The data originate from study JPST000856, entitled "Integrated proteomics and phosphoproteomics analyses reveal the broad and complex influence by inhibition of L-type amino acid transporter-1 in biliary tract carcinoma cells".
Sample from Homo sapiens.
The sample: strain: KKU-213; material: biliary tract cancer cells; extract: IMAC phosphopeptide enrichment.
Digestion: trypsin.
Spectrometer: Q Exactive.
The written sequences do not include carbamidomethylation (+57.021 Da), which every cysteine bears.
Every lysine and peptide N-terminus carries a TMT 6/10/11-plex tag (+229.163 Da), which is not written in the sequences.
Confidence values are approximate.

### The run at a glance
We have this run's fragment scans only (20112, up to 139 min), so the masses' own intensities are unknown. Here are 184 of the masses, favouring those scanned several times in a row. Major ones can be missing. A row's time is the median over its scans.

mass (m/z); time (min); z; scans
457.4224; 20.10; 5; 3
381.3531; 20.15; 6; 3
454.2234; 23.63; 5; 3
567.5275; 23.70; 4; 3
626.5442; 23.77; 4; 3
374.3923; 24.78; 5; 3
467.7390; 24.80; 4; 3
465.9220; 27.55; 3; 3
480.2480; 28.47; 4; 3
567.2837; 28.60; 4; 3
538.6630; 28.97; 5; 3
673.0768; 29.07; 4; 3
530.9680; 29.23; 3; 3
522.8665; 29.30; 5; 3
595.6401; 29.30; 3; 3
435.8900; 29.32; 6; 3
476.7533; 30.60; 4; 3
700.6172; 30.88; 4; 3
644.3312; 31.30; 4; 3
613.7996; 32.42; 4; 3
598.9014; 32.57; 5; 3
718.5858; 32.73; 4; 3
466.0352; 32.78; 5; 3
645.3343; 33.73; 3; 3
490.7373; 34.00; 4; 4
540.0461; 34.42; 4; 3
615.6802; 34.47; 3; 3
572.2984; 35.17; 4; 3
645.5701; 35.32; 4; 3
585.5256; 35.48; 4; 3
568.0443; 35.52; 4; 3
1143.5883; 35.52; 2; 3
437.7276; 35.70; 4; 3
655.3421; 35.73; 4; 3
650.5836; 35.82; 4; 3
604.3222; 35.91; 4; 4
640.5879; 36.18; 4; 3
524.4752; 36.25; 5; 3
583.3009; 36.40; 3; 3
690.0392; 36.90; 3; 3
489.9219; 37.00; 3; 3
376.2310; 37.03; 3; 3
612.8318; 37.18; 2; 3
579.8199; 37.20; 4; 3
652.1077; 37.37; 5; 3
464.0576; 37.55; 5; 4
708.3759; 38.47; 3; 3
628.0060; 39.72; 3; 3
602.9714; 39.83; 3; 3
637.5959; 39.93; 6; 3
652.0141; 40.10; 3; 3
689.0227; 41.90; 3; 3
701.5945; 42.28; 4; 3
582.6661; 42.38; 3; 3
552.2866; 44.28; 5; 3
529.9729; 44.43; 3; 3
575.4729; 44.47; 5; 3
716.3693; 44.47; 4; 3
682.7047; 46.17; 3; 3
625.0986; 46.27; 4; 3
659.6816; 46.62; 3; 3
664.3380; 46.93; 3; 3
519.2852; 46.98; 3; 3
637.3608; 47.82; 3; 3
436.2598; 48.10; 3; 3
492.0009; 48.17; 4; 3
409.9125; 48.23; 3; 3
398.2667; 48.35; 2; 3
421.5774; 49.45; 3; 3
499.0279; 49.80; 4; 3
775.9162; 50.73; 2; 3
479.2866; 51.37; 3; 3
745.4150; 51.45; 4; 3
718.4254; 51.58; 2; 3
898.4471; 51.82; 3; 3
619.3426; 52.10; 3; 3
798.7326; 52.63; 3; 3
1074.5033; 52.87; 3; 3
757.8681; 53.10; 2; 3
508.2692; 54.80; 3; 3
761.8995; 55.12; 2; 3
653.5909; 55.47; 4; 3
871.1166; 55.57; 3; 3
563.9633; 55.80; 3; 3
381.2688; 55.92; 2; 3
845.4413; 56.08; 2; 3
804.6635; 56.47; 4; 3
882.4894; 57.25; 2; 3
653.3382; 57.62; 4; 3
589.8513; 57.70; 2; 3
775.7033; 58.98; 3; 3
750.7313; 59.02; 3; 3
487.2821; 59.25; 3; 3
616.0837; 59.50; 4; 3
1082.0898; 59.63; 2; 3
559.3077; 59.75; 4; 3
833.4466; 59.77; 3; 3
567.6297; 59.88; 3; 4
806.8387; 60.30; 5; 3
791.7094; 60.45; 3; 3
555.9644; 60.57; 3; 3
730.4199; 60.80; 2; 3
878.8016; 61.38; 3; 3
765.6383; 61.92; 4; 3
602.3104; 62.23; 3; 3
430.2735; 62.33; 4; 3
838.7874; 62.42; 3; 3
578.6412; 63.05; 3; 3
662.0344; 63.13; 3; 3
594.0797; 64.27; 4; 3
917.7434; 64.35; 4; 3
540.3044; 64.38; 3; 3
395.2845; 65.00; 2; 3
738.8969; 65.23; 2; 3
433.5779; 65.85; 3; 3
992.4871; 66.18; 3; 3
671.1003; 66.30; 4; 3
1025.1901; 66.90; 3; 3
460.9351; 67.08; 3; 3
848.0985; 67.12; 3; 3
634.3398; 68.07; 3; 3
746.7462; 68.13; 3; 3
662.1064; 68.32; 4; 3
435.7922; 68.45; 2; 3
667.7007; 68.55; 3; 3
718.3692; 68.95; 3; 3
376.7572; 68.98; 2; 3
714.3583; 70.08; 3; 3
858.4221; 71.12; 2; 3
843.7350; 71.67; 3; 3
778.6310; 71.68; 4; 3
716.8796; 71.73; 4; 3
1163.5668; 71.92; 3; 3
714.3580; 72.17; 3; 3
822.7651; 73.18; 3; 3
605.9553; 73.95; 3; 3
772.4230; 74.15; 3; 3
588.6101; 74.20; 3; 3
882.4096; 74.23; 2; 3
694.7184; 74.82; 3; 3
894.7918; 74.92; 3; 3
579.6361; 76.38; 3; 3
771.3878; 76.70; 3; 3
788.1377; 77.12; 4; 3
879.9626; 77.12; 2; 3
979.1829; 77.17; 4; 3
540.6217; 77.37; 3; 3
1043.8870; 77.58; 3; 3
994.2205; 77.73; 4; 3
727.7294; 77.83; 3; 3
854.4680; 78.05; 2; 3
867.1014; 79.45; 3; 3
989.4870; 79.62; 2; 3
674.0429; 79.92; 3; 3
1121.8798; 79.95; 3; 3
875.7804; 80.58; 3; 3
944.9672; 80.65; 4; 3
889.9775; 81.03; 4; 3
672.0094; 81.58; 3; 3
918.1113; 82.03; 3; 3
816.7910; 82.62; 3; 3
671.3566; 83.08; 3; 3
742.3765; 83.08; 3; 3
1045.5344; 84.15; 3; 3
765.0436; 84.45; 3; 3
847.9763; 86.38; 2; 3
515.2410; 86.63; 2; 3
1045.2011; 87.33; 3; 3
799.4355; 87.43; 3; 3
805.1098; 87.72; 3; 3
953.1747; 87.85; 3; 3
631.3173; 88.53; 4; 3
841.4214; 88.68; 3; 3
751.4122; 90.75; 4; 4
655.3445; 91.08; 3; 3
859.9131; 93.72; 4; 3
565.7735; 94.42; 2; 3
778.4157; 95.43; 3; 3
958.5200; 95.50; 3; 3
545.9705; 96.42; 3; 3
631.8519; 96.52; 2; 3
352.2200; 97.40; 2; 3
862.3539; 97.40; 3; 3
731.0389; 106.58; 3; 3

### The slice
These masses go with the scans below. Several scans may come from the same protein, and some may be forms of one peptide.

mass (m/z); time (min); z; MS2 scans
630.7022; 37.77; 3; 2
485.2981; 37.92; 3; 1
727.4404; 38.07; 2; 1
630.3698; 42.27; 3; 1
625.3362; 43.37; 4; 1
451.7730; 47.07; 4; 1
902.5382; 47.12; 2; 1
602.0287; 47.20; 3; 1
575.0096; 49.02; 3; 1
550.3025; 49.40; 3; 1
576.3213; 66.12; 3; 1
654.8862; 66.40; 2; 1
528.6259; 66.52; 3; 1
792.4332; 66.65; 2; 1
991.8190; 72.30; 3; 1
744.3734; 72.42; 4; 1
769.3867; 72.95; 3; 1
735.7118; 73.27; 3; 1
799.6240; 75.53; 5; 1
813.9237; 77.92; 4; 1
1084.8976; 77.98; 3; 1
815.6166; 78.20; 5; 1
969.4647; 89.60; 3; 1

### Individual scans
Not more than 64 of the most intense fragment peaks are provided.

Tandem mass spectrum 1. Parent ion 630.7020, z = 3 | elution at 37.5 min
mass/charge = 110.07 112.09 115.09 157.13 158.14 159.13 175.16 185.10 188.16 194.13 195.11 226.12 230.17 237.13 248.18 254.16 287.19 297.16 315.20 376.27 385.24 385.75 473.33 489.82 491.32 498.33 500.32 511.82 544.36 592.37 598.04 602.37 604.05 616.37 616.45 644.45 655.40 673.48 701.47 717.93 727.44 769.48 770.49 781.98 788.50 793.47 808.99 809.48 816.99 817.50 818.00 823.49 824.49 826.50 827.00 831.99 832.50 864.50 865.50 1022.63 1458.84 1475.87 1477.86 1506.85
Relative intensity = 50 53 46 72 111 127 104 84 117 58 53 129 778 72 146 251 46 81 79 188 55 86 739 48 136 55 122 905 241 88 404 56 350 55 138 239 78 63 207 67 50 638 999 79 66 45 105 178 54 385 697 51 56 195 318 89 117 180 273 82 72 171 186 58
Proposed peptide: GKGS[Phospho]PRPQAPK [very strong, 99%]
Identified fragments:
| m/z | ion |
|---|---|
| 376.27 | y1 |
| 473.33 | y2 |
| 544.36 | y3 |
| 769.48 | y5 |
| 385.24 | y5²⁺ |
| 1022.63 | y7 |
| 511.82 | y7²⁺ |
| 287.19 | b1 |
| 644.45 | b2 |
| 701.47 | b3 |
| 655.40 | y4-NH3 |
| 770.49 | b4-H3PO4 |
| 385.75 | b4-H3PO4²⁺ |
| 616.45 | a2 |
| 673.48 | a3 |
| 598.04 | precursor-H3PO4³⁺ |
| 226.12 | int(PQ) |
| 254.16 | int(PR) |
| 297.16 | int(PQA) |
| 112.09 | imm R-NH3 |
| 230.17 | whole tag |

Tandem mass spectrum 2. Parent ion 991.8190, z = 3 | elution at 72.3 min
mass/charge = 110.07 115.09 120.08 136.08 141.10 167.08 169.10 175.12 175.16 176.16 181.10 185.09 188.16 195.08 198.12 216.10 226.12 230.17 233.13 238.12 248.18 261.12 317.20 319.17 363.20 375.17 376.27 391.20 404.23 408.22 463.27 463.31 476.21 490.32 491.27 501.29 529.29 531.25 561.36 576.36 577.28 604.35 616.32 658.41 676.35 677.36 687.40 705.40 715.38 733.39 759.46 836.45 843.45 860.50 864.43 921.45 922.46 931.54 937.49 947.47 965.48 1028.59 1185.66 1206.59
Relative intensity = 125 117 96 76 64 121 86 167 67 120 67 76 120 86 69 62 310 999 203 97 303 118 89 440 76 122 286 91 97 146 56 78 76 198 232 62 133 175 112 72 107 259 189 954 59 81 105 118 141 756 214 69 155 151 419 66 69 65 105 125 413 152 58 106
Proposed peptide: SSSLEMTPYNTPQLS[Phospho]PATTPANK [weak, 50%]; else SSSLEMTPYNT[Phospho]PQLSPATTPANK [weak, 40%]; else SSSLEMTPY[Phospho]NTPQLSPATTPANK [very weak, 5%]
Identified fragments for the first candidate:
| m/z | ion |
|---|---|
| 376.27 | y1 |
| 490.32 | y2 |
| 561.36 | y3 |
| 658.41 | y4 |
| 759.46 | y5 |
| 860.50 | y6 |
| 931.54 | y7 |
| 1028.59 | y8 |
| 317.20 | b1 |
| 404.23 | b2 |
| 491.27 | b3 |
| 604.35 | b4 |
| 733.39 | b5 |
| 864.43 | b6 |
| 965.48 | b7 |
| 715.38 | b5-H2O |
| 947.47 | b7-H2O |
| 463.27 | a3 |
| 576.36 | a4 |
| 705.40 | a5 |
| 937.49 | a7 |
| 141.10 | int(PA-CO) |
| 169.10 | int(PA) |
| 198.12 | int(PQ-CO) |
| 216.10 | int(NT) |
| 226.12 | int(PQ) |
| 233.13 | int(PY-CO) |
| 261.12 | int(PY) |
| 375.17 | int(PYN) |
| 476.21 | int(TPYN) |
| 136.08 | imm Y |
| 230.17 | whole tag |

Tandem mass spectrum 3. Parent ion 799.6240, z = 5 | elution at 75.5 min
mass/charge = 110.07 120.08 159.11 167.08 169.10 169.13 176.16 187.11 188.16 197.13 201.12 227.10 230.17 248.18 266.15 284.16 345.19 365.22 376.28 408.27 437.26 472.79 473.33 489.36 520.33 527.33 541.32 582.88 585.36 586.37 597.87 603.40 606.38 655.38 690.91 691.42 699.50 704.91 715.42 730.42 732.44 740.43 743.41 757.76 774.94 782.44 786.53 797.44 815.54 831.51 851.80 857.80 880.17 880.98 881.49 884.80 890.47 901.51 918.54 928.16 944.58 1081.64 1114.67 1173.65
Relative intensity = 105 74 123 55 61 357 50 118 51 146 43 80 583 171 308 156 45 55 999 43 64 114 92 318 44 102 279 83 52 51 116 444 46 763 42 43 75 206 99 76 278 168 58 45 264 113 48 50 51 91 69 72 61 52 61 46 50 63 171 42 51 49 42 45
Proposed peptide: VKEEHLDVAS[Phospho]PDKASS[Phospho]PELPVSVENIK [moderate, 75%]; else VKEEHLDVAS[Phospho]PDKAS[Phospho]SPELPVSVENIK [very weak, 20%]
Identified fragments for the first candidate:
| m/z | ion |
|---|---|
| 376.28 | y1 |
| 489.36 | y2 |
| 603.40 | y3 |
| 732.44 | y4 |
| 831.51 | y5 |
| 918.54 | y6 |
| 1114.67 | y8 |
| 815.54 | b3 |
| 408.27 | b3²⁺ |
| 944.58 | b4 |
| 472.79 | b4²⁺ |
| 1081.64 | b5 |
| 541.32 | b5²⁺ |
| 597.87 | b6²⁺ |
| 655.38 | b7²⁺ |
| 437.26 | b7³⁺ |
| 704.91 | b8²⁺ |
| 740.43 | b9²⁺ |
| 586.37 | y3-NH3 |
| 715.42 | y4-NH3 |
| 901.51 | y6-NH3 |
| 774.94 | b10-H3PO4²⁺ |
| 880.98 | b12-H3PO4²⁺ |
| 159.11 | int(VS-CO) |
| 169.10 | int(VS-H2O) |
| 169.13 | int(PV-CO) |
| 187.11 | int(VS) |
| 197.13 | int(PV) |
| 227.10 | int(PE) |
| 266.15 | int(PVS-H2O) |
| 284.16 | int(PVS) |
| 110.07 | imm H |
| 230.17 | whole tag |
| 881.49 | b12-H3PO4²⁺ iso1 |

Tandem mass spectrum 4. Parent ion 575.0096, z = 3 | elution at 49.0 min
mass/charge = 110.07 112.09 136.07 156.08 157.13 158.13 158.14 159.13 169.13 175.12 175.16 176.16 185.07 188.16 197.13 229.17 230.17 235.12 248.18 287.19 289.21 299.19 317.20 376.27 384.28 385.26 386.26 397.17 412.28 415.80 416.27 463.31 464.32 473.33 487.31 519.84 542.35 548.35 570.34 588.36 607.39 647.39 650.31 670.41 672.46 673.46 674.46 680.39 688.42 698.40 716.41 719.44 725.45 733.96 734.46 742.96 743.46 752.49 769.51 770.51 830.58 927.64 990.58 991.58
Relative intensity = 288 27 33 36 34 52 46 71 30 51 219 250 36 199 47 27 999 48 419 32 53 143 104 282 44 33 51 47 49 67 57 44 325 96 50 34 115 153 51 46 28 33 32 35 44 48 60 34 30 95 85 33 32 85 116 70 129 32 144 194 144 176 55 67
Proposed peptide: SLGT[Phospho]QPPKK [weak, 50%]; else S[Phospho]LGTQPPKK [weak, 45%]
Identified fragments for the first candidate:
| m/z | ion |
|---|---|
| 376.27 | y1 |
| 830.58 | y3 |
| 415.80 | y3²⁺ |
| 927.64 | y4 |
| 464.32 | y4²⁺ |
| 317.20 | b1 |
| 487.31 | b3 |
| 519.84 | y5-NH3²⁺ |
| 412.28 | b2-H2O |
| 570.34 | b4-H3PO4 |
| 650.31 | b4-H2O |
| 698.40 | b5-H3PO4 |
| 289.21 | a1 |
| 542.35 | precursor-H3PO4³⁺ |
| 230.17 | whole tag |

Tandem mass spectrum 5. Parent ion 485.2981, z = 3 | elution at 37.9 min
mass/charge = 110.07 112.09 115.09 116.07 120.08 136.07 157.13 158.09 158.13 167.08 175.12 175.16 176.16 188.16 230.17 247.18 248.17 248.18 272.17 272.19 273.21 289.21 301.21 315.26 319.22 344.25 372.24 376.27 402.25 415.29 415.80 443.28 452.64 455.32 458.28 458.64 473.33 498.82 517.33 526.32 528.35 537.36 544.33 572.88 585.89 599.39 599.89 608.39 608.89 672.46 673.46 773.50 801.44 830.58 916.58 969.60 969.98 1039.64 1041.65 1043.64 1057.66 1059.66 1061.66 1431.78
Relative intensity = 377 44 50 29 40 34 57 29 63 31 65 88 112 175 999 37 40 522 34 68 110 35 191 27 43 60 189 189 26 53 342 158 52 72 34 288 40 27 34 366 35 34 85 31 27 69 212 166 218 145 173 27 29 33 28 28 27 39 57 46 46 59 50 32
Proposed peptide: AAAT[Phospho]PKK [strong, 90%]
Identified fragments:
| m/z | ion |
|---|---|
| 376.27 | y1 |
| 830.58 | y3 |
| 415.80 | y3²⁺ |
| 301.21 | b1 |
| 372.24 | b2 |
| 443.28 | b3 |
| 528.35 | y6-H3PO4²⁺ |
| 526.32 | b4-H3PO4 |
| 273.21 | a1 |
| 344.25 | a2 |
| 452.64 | precursor-H3PO4³⁺ |
| 230.17 | whole tag |

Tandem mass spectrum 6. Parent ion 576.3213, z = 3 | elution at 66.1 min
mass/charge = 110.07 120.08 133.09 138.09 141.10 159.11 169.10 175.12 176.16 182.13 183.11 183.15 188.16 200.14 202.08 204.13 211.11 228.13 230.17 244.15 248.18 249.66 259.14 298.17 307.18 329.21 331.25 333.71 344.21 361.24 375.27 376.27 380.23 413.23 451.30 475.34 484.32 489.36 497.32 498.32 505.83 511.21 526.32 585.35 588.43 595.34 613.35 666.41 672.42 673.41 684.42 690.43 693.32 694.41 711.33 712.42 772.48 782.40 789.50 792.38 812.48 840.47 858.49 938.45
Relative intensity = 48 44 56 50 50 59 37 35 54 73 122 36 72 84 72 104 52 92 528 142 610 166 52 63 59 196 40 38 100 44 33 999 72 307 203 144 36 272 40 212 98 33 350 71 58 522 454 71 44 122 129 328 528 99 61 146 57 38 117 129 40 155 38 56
Proposed peptide: GGS[Phospho]ISVQVNSIK [very strong, 99%]
Identified fragments:
| m/z | ion |
|---|---|
| 376.27 | y1 |
| 489.36 | y2 |
| 690.43 | y4 |
| 789.50 | y5 |
| 344.21 | b2 |
| 511.21 | b3 |
| 711.33 | b5 |
| 938.45 | b7 |
| 672.42 | y4-H2O |
| 673.41 | y4-NH3 |
| 772.48 | y5-NH3 |
| 413.23 | b3-H3PO4 |
| 526.32 | b4-H3PO4 |
| 613.35 | b5-H3PO4 |
| 693.32 | b5-H2O |
| 712.42 | b6-H3PO4 |
| 792.38 | b6-H2O |
| 840.47 | b7-H3PO4 |
| 200.14 | int(VQ-CO) |
| 202.08 | int(NS) |
| 228.13 | int(VQ) |
| 230.17 | whole tag |

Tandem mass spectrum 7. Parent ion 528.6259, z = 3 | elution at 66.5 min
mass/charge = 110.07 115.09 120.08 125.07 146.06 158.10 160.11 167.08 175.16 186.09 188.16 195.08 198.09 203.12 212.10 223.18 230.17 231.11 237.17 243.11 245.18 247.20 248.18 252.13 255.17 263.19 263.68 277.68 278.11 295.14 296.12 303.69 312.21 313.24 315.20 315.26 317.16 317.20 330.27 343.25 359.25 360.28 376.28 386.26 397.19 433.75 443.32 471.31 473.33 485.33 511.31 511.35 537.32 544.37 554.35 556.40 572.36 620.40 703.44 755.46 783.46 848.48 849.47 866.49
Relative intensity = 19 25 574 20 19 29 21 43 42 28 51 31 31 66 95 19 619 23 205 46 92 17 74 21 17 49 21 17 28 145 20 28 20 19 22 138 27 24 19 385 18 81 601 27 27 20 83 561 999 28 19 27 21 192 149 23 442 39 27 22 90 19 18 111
Proposed peptide: LQTPNT[Phospho]FPK [very strong, 99%]
Identified fragments:
| m/z | ion |
|---|---|
| 376.28 | y1 |
| 473.33 | y2 |
| 237.17 | y2²⁺ |
| 620.40 | y3 |
| 343.25 | b1 |
| 471.31 | b2 |
| 572.36 | b3 |
| 783.46 | b5 |
| 359.25 | y1-NH3 |
| 703.44 | y4-H3PO4 |
| 554.35 | b3-H2O |
| 866.49 | b6-H3PO4 |
| 315.26 | a1 |
| 443.32 | a2 |
| 544.37 | a3 |
| 755.46 | a5 |
| 212.10 | int(PN) |
| 120.08 | imm F |
| 230.17 | whole tag |

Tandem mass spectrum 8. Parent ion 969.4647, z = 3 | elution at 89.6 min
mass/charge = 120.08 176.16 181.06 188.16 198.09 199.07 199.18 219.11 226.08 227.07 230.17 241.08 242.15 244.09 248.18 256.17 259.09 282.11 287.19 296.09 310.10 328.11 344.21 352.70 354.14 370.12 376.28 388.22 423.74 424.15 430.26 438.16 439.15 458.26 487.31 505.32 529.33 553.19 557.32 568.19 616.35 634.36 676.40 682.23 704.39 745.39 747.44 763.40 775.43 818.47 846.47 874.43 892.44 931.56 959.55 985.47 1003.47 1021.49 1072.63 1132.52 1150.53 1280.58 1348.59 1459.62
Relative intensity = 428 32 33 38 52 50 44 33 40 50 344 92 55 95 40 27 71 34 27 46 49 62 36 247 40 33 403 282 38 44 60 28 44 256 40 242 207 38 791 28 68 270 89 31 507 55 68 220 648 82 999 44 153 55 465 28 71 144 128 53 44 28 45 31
Proposed peptide: GKAESSNSSSSDDSSEEEEEK at M+1 [moderate, 80%]; else GKAESSN[Deamidated]SSSSDDSSEEEEEK [very weak, 5%]
Identified fragments for the first candidate:
| m/z | ion |
|---|---|
| 376.28 | y1 |
| 505.32 | y2 |
| 634.36 | y3 |
| 763.40 | y4 |
| 892.44 | y5 |
| 1021.49 | y6 |
| 287.19 | b1 |
| 931.56 | b5 |
| 487.31 | y2-H2O |
| 616.35 | y3-H2O |
| 745.39 | y4-H2O |
| 874.43 | y5-H2O |
| 1003.47 | y6-H2O |
| 230.17 | whole tag |

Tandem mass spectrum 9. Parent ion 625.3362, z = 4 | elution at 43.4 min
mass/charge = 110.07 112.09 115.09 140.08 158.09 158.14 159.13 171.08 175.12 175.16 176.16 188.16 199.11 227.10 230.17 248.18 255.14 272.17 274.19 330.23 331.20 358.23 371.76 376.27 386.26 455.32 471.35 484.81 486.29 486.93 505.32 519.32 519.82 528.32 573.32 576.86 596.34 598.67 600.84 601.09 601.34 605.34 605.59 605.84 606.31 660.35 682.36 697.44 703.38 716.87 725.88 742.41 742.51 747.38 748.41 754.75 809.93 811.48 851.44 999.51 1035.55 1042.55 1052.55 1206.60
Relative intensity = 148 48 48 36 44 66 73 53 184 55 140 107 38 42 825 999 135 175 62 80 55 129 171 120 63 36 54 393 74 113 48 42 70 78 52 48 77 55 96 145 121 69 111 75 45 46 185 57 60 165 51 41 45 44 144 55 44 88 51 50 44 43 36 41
Proposed peptide: QQSSSSKGDS[Phospho]PELKPR [very strong, 99%]
Identified fragments:
| m/z | ion |
|---|---|
| 175.12 | y1 |
| 272.17 | y2 |
| 742.51 | y4 |
| 371.76 | y4²⁺ |
| 484.81 | y6²⁺ |
| 358.23 | b1 |
| 486.29 | b2 |
| 573.32 | b3 |
| 660.35 | b4 |
| 747.38 | b5 |
| 596.34 | b7²⁺ |
| 682.36 | b9²⁺ |
| 158.09 | y1-NH3 |
| 255.14 | y2-NH3 |
| 519.32 | y7-H3PO4²⁺ |
| 605.34 | y9-H3PO4²⁺ |
| 716.87 | b10-H3PO4²⁺ |
| 330.23 | a1 |
| 600.84 | precursor-H3PO4⁴⁺ |
| 199.11 | int(PE-CO) |
| 227.10 | int(PE) |
| 455.32 | int(KP) |
| 471.35 | int(LK) |
| 697.44 | int(PELK) |
| 112.09 | imm R-NH3 |
| 230.17 | whole tag |
| 601.09 | precursor-H3PO4⁴⁺ iso1 |
| 601.34 | precursor-H3PO4⁴⁺ iso2 |
| 605.84 | y9-H3PO4²⁺ iso1 |

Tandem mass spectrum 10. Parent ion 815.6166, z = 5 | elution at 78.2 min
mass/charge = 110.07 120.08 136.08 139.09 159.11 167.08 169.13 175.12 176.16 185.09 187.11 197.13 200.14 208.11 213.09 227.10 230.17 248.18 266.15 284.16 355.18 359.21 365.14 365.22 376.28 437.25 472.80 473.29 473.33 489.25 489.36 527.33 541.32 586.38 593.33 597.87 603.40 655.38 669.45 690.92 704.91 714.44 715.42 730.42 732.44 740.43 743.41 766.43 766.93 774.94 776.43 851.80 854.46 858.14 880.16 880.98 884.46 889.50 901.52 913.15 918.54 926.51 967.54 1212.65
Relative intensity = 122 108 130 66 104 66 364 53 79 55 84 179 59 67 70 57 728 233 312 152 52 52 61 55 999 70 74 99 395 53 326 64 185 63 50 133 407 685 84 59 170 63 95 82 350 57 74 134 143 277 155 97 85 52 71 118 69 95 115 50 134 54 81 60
Proposed peptide: unidentified

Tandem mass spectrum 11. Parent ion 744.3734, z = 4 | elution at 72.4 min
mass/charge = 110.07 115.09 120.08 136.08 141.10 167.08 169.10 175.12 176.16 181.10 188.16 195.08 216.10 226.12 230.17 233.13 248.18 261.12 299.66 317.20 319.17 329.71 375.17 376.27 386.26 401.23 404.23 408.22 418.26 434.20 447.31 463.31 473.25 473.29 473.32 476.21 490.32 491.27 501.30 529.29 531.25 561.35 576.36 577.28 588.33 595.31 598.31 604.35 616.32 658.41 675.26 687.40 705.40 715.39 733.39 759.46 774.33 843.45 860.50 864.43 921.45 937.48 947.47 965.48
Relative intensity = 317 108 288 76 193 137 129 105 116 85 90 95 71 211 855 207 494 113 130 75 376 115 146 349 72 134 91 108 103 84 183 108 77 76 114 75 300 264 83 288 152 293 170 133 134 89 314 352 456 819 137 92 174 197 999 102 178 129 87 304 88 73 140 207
Proposed peptide: SSSLEMTPYNT[Phospho]PQLSPATTPANK at M+1 [weak, 40%]; else SSSLEMTPYNTPQLS[Phospho]PATTPANK at M+1 [weak, 40%]; else SSSLEMTPY[Phospho]NTPQLSPATTPANK at M+1 [very weak, 10%]
Identified fragments for the first candidate:
| m/z | ion |
|---|---|
| 376.27 | y1 |
| 490.32 | y2 |
| 561.35 | y3 |
| 658.41 | y4 |
| 329.71 | y4²⁺ |
| 759.46 | y5 |
| 860.50 | y6 |
| 317.20 | b1 |
| 404.23 | b2 |
| 491.27 | b3 |
| 604.35 | b4 |
| 733.39 | b5 |
| 864.43 | b6 |
| 965.48 | b7 |
| 473.29 | y2-NH3 |
| 473.25 | b3-H2O |
| 715.39 | b5-H2O |
| 947.47 | b7-H2O |
| 576.36 | a4 |
| 705.40 | a5 |
| 937.48 | a7 |
| 375.17 | int(PYN) |
| 476.21 | int(TPYN) |
| 136.08 | imm Y |
| 230.17 | whole tag |

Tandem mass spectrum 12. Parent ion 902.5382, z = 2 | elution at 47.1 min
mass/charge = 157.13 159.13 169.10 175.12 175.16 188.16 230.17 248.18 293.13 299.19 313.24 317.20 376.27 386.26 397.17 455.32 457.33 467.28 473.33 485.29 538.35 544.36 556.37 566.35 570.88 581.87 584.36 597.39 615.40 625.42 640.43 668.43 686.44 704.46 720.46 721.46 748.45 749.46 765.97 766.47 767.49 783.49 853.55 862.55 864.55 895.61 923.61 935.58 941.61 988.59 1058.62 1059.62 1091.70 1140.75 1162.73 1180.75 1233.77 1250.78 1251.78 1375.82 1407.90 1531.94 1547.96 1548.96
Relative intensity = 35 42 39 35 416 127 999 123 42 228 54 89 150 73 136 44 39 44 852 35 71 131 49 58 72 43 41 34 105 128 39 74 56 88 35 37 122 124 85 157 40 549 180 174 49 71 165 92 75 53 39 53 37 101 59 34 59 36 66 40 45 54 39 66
Proposed peptide: S[Phospho]PAVKPAAAPK [very strong, 99%]
Identified fragments:
| m/z | ion |
|---|---|
| 376.27 | y1 |
| 473.33 | y2 |
| 544.36 | y3 |
| 615.40 | y4 |
| 686.44 | y5 |
| 783.49 | y6 |
| 1140.75 | y7 |
| 570.88 | y7²⁺ |
| 1407.90 | y10 |
| 704.46 | y10²⁺ |
| 397.17 | b1 |
| 455.32 | y2-H2O |
| 597.39 | y4-H2O |
| 467.28 | b3-H3PO4 |
| 566.35 | b4-H3PO4 |
| 923.61 | b5-H3PO4 |
| 1091.70 | b7-H3PO4 |
| 1162.73 | b8-H3PO4 |
| 581.87 | b8-H3PO4²⁺ |
| 1233.77 | b9-H3PO4 |
| 853.55 | precursor-H3PO4²⁺ |
| 169.10 | int(PA) |
| 457.33 | int(VK) |
| 625.42 | int(PAVK) |
| 230.17 | whole tag |

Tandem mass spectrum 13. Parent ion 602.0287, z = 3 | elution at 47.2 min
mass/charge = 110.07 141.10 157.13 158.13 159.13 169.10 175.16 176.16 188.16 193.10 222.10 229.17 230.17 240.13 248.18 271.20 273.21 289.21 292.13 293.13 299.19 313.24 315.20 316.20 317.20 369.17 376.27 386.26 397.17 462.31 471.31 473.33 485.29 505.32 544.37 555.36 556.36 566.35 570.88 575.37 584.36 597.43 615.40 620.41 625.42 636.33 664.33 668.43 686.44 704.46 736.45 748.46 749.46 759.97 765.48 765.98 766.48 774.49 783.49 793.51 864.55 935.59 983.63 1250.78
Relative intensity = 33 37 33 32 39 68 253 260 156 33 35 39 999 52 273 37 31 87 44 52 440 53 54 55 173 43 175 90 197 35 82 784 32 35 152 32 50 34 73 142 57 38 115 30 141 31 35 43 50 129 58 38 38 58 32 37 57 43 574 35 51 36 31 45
The same neutral mass as scan 12, at another charge and at about the same time. The peaks in common include scan 12's y1, y2, y3, y4, y5, y6, y7²⁺ and y10²⁺.
Proposed peptide: S[Phospho]PAVKPAAAPK [very strong, 99%]
Identified fragments:
| m/z | ion |
|---|---|
| 376.27 | y1 |
| 473.33 | y2 |
| 544.37 | y3 |
| 615.40 | y4 |
| 686.44 | y5 |
| 783.49 | y6 |
| 570.88 | y7²⁺ |
| 620.41 | y8²⁺ |
| 704.46 | y10²⁺ |
| 397.17 | b1 |
| 664.33 | b4 |
| 566.35 | b4-H3PO4 |
| 462.31 | b5-H3PO4²⁺ |
| 369.17 | a1 |
| 636.33 | a4 |
| 240.13 | int(PAA) |
| 625.42 | int(PAVK) |
| 793.51 | int(PAVKPA) |
| 230.17 | whole tag |

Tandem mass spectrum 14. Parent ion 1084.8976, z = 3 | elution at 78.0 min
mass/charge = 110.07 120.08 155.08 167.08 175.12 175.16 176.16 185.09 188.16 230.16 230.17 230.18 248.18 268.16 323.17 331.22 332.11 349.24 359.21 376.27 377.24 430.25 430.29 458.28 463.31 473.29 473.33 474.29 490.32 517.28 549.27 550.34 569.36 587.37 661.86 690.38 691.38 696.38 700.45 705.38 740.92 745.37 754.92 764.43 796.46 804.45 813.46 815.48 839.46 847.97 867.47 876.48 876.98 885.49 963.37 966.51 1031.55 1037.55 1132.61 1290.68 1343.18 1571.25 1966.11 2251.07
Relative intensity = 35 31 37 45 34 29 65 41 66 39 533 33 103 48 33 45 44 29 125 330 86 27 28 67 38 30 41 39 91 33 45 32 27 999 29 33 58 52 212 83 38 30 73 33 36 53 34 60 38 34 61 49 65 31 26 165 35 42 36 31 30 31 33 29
Proposed peptide: EVSSRPST[Phospho]PGLSVVSGISATSEDIPNK [moderate, 70%]; else EVSSRPS[Phospho]TPGLSVVSGISATSEDIPNK [very weak, 15%]; else EVSS[Phospho]RPSTPGLSVVSGISATSEDIPNK [very weak, 5%]; else EVS[Phospho]SRPSTPGLSVVSGISATSEDIPNK [very weak, 5%]
Identified fragments for the first candidate:
| m/z | ion |
|---|---|
| 376.27 | y1 |
| 490.32 | y2 |
| 587.37 | y3 |
| 700.45 | y4 |
| 815.48 | y5 |
| 1031.55 | y7 |
| 1132.61 | y8 |
| 1290.68 | y10 |
| 359.21 | b1 |
| 458.28 | b2 |
| 885.49 | b6 |
| 473.29 | y2-NH3 |
| 569.36 | y3-H2O |
| 661.86 | b11-H3PO4²⁺ |
| 705.38 | b12-H3PO4²⁺ |
| 745.37 | b12-H2O²⁺ |
| 754.92 | b13-H3PO4²⁺ |
| 804.45 | b14-H3PO4²⁺ |
| 847.97 | b15-H3PO4²⁺ |
| 876.48 | b16-H3PO4²⁺ |
| 331.22 | a1 |
| 430.29 | a2 |
| 155.08 | int(PG) |
| 167.08 | int(PS-H2O) |
| 185.09 | int(PS) |
| 268.16 | int(PGL) |
| 332.11 | int(SED) |
| 230.17 | whole tag |
| 876.98 | b16-H3PO4²⁺ iso1 |

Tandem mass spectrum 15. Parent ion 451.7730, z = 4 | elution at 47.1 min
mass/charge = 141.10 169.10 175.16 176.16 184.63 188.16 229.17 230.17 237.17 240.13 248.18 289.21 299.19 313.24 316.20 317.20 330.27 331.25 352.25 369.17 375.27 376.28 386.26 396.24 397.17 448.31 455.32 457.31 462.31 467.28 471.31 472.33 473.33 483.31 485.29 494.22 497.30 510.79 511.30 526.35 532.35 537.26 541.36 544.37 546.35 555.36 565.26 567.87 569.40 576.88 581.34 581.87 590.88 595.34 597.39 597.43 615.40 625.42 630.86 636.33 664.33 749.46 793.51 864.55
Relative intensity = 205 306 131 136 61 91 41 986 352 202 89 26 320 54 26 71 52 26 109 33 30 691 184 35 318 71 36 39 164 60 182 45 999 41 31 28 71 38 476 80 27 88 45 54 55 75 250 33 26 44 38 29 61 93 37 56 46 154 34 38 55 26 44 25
The same neutral mass as scan 12, in a different charge state and at about the same time. The peaks in common include scan 12's b1, y1, y2, y3 and y4.
Proposed peptide: S[Phospho]PAVKPAAAPK [very strong, 99%]
Identified fragments:
| m/z | ion |
|---|---|
| 376.28 | y1 |
| 473.33 | y2 |
| 237.17 | y2²⁺ |
| 544.37 | y3 |
| 615.40 | y4 |
| 397.17 | b1 |
| 494.22 | b2 |
| 565.26 | b3 |
| 664.33 | b4 |
| 511.30 | b5²⁺ |
| 595.34 | b7²⁺ |
| 630.86 | b8²⁺ |
| 455.32 | y2-H2O |
| 526.35 | y3-H2O |
| 597.39 | y4-H2O |
| 396.24 | b2-H3PO4 |
| 467.28 | b3-H3PO4 |
| 462.31 | b5-H3PO4²⁺ |
| 546.35 | b7-H3PO4²⁺ |
| 581.87 | b8-H3PO4²⁺ |
| 369.17 | a1 |
| 537.26 | a3 |
| 636.33 | a4 |
| 141.10 | int(PA-CO) |
| 169.10 | int(PA) |
| 240.13 | int(PAA) |
| 625.42 | int(PAVK) |
| 793.51 | int(PAVKPA) |
| 230.17 | whole tag |

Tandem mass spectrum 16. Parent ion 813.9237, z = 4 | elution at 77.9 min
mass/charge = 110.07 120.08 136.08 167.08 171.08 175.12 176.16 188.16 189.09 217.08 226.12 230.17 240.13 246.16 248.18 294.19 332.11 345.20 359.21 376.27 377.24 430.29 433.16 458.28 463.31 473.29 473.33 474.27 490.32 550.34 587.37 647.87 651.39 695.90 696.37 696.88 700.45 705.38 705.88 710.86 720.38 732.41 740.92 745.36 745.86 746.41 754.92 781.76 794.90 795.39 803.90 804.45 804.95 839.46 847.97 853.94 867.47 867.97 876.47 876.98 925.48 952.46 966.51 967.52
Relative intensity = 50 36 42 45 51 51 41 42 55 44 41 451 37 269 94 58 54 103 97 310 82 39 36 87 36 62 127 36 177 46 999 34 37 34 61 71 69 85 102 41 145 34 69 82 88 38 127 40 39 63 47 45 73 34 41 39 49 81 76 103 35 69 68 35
Proposed peptide: EVSSRPST[Phospho]PGLSVVSGISATSEDIPNK [weak, 55%]; else EVSSRPS[Phospho]TPGLSVVSGISATSEDIPNK [very weak, 10%]; else EVSS[Phospho]RPSTPGLSVVSGISATSEDIPNK [very weak, 10%]; else EVS[Phospho]SRPSTPGLSVVSGISATSEDIPNK [very weak, 10%]
Identified fragments for the first candidate:
| m/z | ion |
|---|---|
| 376.27 | y1 |
| 490.32 | y2 |
| 587.37 | y3 |
| 294.19 | y3²⁺ |
| 700.45 | y4 |
| 359.21 | b1 |
| 458.28 | b2 |
| 710.86 | b11²⁺ |
| 803.90 | b13²⁺ |
| 473.29 | y2-NH3 |
| 705.38 | b12-H3PO4²⁺ |
| 745.36 | b12-H2O²⁺ |
| 745.86 | b12-NH3²⁺ |
| 754.92 | b13-H3PO4²⁺ |
| 794.90 | b13-H2O²⁺ |
| 795.39 | b13-NH3²⁺ |
| 804.45 | b14-H3PO4²⁺ |
| 847.97 | b15-H3PO4²⁺ |
| 876.47 | b16-H3PO4²⁺ |
| 430.29 | a2 |
| 171.08 | int(TS-H2O) |
| 189.09 | int(TS) |
| 217.08 | int(SE) |
| 332.11 | int(SED) |
| 433.16 | int(TSED) |
| 230.17 | whole tag |
| 705.88 | b12-H3PO4²⁺ iso1 |
| 804.95 | b14-H3PO4²⁺ iso1 |
| 876.98 | b16-H3PO4²⁺ iso1 |

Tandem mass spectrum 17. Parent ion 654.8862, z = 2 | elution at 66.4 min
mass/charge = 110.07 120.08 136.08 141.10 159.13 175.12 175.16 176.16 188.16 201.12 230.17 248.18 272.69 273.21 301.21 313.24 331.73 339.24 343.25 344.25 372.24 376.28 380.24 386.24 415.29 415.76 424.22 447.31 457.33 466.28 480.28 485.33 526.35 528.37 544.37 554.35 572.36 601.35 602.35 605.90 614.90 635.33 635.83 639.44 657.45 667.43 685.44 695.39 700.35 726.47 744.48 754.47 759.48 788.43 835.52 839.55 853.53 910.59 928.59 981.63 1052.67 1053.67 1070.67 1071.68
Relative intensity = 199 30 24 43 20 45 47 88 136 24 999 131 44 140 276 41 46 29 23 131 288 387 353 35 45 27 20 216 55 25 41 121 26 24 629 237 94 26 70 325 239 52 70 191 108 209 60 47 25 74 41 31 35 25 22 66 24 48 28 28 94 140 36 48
Proposed peptide: AALS[Phospho]LPAK [very strong, 99%]
Identified fragments:
| m/z | ion |
|---|---|
| 376.28 | y1 |
| 447.31 | y2 |
| 544.37 | y3 |
| 657.45 | y4 |
| 301.21 | b1 |
| 372.24 | b2 |
| 485.33 | b3 |
| 526.35 | y3-H2O |
| 639.44 | y4-H2O |
| 726.47 | y5-H3PO4 |
| 839.55 | y6-H3PO4 |
| 910.59 | y7-H3PO4 |
| 554.35 | b4-H3PO4 |
| 667.43 | b5-H3PO4 |
| 835.52 | b7-H3PO4 |
| 273.21 | a1 |
| 344.25 | a2 |
| 457.33 | a3 |
| 605.90 | precursor-H3PO4²⁺ |
| 230.17 | whole tag |

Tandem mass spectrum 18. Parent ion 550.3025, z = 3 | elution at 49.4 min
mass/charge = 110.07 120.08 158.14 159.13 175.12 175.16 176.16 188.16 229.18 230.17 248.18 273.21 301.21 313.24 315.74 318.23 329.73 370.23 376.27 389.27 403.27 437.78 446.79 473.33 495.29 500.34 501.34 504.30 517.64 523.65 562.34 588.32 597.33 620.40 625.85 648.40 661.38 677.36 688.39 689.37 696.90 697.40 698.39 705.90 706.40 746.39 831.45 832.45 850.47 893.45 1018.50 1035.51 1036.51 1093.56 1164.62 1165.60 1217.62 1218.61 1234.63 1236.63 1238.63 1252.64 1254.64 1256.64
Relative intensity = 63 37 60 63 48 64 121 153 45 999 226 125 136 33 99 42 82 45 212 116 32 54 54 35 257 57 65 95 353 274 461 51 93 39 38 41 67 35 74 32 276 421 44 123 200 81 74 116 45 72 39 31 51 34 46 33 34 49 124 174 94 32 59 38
Proposed peptide: AKFS[Phospho]DGEK [strong, 95%]
Identified fragments:
| m/z | ion |
|---|---|
| 376.27 | y1 |
| 562.34 | y3 |
| 677.36 | y4 |
| 301.21 | b1 |
| 329.73 | b2²⁺ |
| 403.27 | b3²⁺ |
| 746.39 | y5-H3PO4 |
| 893.45 | y6-H3PO4 |
| 625.85 | y7-H3PO4²⁺ |
| 437.78 | b4-H3PO4²⁺ |
| 495.29 | b5-H3PO4²⁺ |
| 588.32 | b7-H3PO4²⁺ |
| 273.21 | a1 |
| 517.64 | precursor-H3PO4³⁺ |
| 120.08 | imm F |
| 230.17 | whole tag |

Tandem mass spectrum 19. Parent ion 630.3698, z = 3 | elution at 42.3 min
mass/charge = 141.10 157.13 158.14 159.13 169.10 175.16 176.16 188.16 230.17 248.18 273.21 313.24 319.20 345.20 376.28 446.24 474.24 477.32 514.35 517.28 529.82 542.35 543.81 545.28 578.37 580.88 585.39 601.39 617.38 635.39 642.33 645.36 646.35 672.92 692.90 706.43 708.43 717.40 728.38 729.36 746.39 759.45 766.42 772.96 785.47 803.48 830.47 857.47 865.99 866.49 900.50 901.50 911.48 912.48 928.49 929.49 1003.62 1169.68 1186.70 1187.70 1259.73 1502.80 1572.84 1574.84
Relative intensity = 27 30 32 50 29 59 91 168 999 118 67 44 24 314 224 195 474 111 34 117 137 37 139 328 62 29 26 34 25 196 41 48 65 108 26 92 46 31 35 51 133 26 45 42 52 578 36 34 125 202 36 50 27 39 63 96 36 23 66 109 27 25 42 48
Proposed peptide: DEAPSKPAGTTK [very strong, 99%]
Identified fragments:
| m/z | ion |
|---|---|
| 376.28 | y1 |
| 477.32 | y2 |
| 578.37 | y3 |
| 635.39 | y4 |
| 706.43 | y5 |
| 803.48 | y6 |
| 580.88 | y7²⁺ |
| 672.92 | y9²⁺ |
| 708.43 | y10²⁺ |
| 772.96 | y11²⁺ |
| 345.20 | b1 |
| 474.24 | b2 |
| 545.28 | b3 |
| 642.33 | b4 |
| 729.36 | b5 |
| 543.81 | b6²⁺ |
| 617.38 | y4-H2O |
| 785.47 | y6-H2O |
| 446.24 | a2 |
| 517.28 | a3 |
| 141.10 | int(AP-CO) |
| 169.10 | int(AP) |
| 542.35 | int(PSK) |
| 230.17 | whole tag |

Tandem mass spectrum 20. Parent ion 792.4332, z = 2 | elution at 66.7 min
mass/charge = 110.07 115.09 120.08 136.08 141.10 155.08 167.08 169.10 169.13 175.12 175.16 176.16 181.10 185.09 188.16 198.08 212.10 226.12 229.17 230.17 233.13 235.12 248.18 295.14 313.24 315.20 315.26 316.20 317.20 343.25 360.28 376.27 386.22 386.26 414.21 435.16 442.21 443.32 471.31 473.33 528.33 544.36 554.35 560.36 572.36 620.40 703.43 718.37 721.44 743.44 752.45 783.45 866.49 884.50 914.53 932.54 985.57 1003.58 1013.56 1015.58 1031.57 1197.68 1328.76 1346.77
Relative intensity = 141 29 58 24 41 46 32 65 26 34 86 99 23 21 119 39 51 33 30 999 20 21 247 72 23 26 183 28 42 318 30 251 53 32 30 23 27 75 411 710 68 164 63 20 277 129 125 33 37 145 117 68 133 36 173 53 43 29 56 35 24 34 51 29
Same neutral mass as scan 7, in a different charge state and at about the same time. The peaks in common include that scan's b1, b2, b3, b5, y1, y2 and y3.
Proposed peptide: LQTPNT[Phospho]FPK [very strong, 99%]
Identified fragments:
| m/z | ion |
|---|---|
| 376.27 | y1 |
| 473.33 | y2 |
| 620.40 | y3 |
| 343.25 | b1 |
| 471.31 | b2 |
| 572.36 | b3 |
| 783.45 | b5 |
| 703.43 | y4-H3PO4 |
| 914.53 | y6-H3PO4 |
| 1015.58 | y7-H3PO4 |
| 554.35 | b3-H2O |
| 866.49 | b6-H3PO4 |
| 1013.56 | b7-H3PO4 |
| 315.26 | a1 |
| 443.32 | a2 |
| 544.36 | a3 |
| 743.44 | precursor-H3PO4²⁺ |
| 212.10 | int(PN) |
| 120.08 | imm F |
| 230.17 | whole tag |

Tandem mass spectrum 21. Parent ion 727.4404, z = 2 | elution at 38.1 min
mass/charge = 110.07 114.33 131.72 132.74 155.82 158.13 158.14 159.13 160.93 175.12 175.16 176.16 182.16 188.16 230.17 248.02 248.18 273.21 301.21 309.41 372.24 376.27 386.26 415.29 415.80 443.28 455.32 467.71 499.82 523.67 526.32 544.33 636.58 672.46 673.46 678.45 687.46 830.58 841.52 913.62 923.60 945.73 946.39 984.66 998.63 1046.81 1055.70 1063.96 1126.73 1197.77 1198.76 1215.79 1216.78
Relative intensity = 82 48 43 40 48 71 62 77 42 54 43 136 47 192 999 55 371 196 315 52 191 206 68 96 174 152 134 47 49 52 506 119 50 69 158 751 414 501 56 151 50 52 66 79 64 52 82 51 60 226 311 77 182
Same neutral mass as scan 5, in a different charge state and at about the same time. Recurring here: that scan's b1, b2, b3, y1 and y3.
Proposed peptide: AAAT[Phospho]PKK [very strong, 98%]
Identified fragments:
| m/z | ion |
|---|---|
| 376.27 | y1 |
| 830.58 | y3 |
| 301.21 | b1 |
| 372.24 | b2 |
| 443.28 | b3 |
| 913.62 | y4-H3PO4 |
| 984.66 | y5-H3PO4 |
| 1055.70 | y6-H3PO4 |
| 526.32 | b4-H3PO4 |
| 273.21 | a1 |
| 415.29 | a3 |
| 678.45 | precursor-H3PO4²⁺ |
| 230.17 | whole tag |

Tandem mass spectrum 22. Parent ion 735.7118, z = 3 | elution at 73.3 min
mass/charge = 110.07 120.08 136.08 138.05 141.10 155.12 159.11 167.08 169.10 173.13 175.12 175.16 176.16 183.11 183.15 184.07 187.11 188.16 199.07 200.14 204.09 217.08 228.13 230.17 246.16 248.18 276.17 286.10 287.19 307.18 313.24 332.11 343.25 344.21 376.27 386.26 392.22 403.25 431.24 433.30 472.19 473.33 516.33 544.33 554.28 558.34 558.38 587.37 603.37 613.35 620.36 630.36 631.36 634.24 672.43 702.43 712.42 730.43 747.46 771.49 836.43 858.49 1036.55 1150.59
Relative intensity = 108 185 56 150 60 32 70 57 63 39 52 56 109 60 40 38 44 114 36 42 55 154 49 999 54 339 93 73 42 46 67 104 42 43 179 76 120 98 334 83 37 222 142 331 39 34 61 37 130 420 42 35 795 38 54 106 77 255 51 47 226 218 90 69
Proposed peptide: GGSISVQVNSIKFDS[Phospho]E [very strong, 98%]
Identified fragments:
| m/z | ion |
|---|---|
| 287.19 | b1 |
| 344.21 | b2 |
| 431.24 | b3 |
| 544.33 | b4 |
| 631.36 | b5 |
| 730.43 | b6 |
| 858.49 | b7 |
| 217.08 | y2-H3PO4 |
| 332.11 | y3-H3PO4 |
| 836.43 | y5-H3PO4 |
| 1036.55 | y7-H3PO4 |
| 1150.59 | y8-H3PO4 |
| 613.35 | b5-H2O |
| 712.42 | b6-H2O |
| 403.25 | a3 |
| 516.33 | a4 |
| 603.37 | a5 |
| 702.43 | a6 |
| 159.11 | int(SV-CO) |
| 169.10 | int(SV-H2O) |
| 187.11 | int(SV) |
| 200.14 | int(VQ-CO) |
| 228.13 | int(VQ) |
| 558.38 | int(SIK) |
| 620.36 | int(KFD) |
| 672.43 | int(NSIK) |
| 120.08 | imm F |
| 230.17 | whole tag |

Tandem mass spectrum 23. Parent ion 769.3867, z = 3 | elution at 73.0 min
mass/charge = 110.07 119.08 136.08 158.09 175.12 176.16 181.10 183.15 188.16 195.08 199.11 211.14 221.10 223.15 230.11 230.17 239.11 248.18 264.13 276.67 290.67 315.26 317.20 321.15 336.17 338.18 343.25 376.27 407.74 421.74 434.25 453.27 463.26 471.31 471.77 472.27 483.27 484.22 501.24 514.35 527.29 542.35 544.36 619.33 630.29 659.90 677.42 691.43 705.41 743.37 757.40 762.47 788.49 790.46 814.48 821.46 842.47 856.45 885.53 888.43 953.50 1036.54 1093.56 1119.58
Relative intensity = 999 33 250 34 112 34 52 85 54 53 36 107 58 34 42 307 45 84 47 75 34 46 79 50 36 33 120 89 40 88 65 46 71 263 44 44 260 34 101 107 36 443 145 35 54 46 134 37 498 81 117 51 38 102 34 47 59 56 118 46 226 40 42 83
Proposed peptide: LQAYHTQTT[Phospho]PLIEYYR [moderate, 65%]; else LQAYHT[Phospho]QTTPLIEYYR [very weak, 30%]
Identified fragments for the first candidate:
| m/z | ion |
|---|---|
| 175.12 | y1 |
| 338.18 | y2 |
| 501.24 | y3 |
| 630.29 | y4 |
| 743.37 | y5 |
| 856.45 | y6 |
| 953.50 | y7 |
| 343.25 | b1 |
| 471.31 | b2 |
| 542.35 | b3 |
| 705.41 | b4 |
| 842.47 | b5 |
| 421.74 | b5²⁺ |
| 472.27 | b6²⁺ |
| 158.09 | y1-NH3 |
| 321.15 | y2-NH3 |
| 484.22 | y3-NH3 |
| 1036.54 | y8-H3PO4 |
| 463.26 | b6-H2O²⁺ |
| 527.29 | b7-H2O²⁺ |
| 315.26 | a1 |
| 514.35 | a3 |
| 677.42 | a4 |
| 814.48 | a5 |
| 183.15 | int(PL-CO) |
| 211.14 | int(PL) |
| 221.10 | int(HT-H2O) |
| 230.11 | int(TQ) |
| 239.11 | int(HT) |
| 453.27 | int(PLIE) |
| 110.07 | imm H |
| 136.08 | imm Y |
| 230.17 | whole tag |

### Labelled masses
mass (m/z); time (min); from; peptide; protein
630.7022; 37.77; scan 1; GKGS[Phospho]PRPQAPK; NOLC1
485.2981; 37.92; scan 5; AAAT[Phospho]PKK; NOLC1
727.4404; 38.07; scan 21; AAAT[Phospho]PKK; NOLC1
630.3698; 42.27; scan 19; DEAPSKPAGTTK; NOLC1
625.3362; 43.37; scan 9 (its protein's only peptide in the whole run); QQSSSSKGDS[Phospho]PELKPR; DAB2IP (rests on one peptide)
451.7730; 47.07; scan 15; S[Phospho]PAVKPAAAPK; NOLC1
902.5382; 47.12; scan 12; S[Phospho]PAVKPAAAPK; NOLC1
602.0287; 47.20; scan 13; S[Phospho]PAVKPAAAPK; NOLC1
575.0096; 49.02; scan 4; SLGT[Phospho]QPPKK (site uncertain); NOLC1
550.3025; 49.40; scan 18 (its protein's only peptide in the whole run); AKFS[Phospho]DGEK; PHTF1 (rests on one peptide)
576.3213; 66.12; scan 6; GGS[Phospho]ISVQVNSIK; NOLC1
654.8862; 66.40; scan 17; AALS[Phospho]LPAK; NOLC1
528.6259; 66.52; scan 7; LQTPNT[Phospho]FPK; NOLC1
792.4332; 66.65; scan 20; LQTPNT[Phospho]FPK; NOLC1
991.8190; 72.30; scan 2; SSSLEMTPYNTPQLS[Phospho]PATTPANK (site uncertain); GAPVD1
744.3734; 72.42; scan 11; SSSLEMTPYNT[Phospho]PQLSPATTPANK at M+1 (site uncertain); GAPVD1
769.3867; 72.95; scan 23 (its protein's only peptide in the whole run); LQAYHTQTT[Phospho]PLIEYYR (site uncertain); AK2 (rests on one peptide)
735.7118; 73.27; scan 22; GGSISVQVNSIKFDS[Phospho]E; NOLC1
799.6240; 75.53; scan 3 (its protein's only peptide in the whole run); VKEEHLDVAS[Phospho]PDKASS[Phospho]PELPVSVENIK (site uncertain); L3MBTL2 (rests on one peptide)
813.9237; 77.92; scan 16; EVSSRPST[Phospho]PGLSVVSGISATSEDIPNK (site uncertain); GAPVD1
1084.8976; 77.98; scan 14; EVSSRPST[Phospho]PGLSVVSGISATSEDIPNK (site uncertain); GAPVD1
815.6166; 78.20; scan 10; unknown; -
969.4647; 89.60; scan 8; GKAESSNSSSSDDSSEEEEEK at M+1 (uncertain); NOLC1

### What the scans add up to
- Scans 1, 4, 5, 6, 7, 8, 12, 13, 15, 17, 19, 20, 21 and 22: 10 peptides of Nucleolar and coiled-body phosphoprotein 1 (NOLC1, Q14978). These scans cover residues 235-241, 303-311, 374-385, 397-407, 453-460, 512-532, 535-545, 605-613 and 684-699 of its 699 residues.
- Scans 2, 11, 14 and 16: 2 peptides of GTPase-activating protein and VPS9 domain-containing protein 1 (GAPVD1, Q14C86). These scans cover residues 452-474 and 755-781 of its 1478 residues.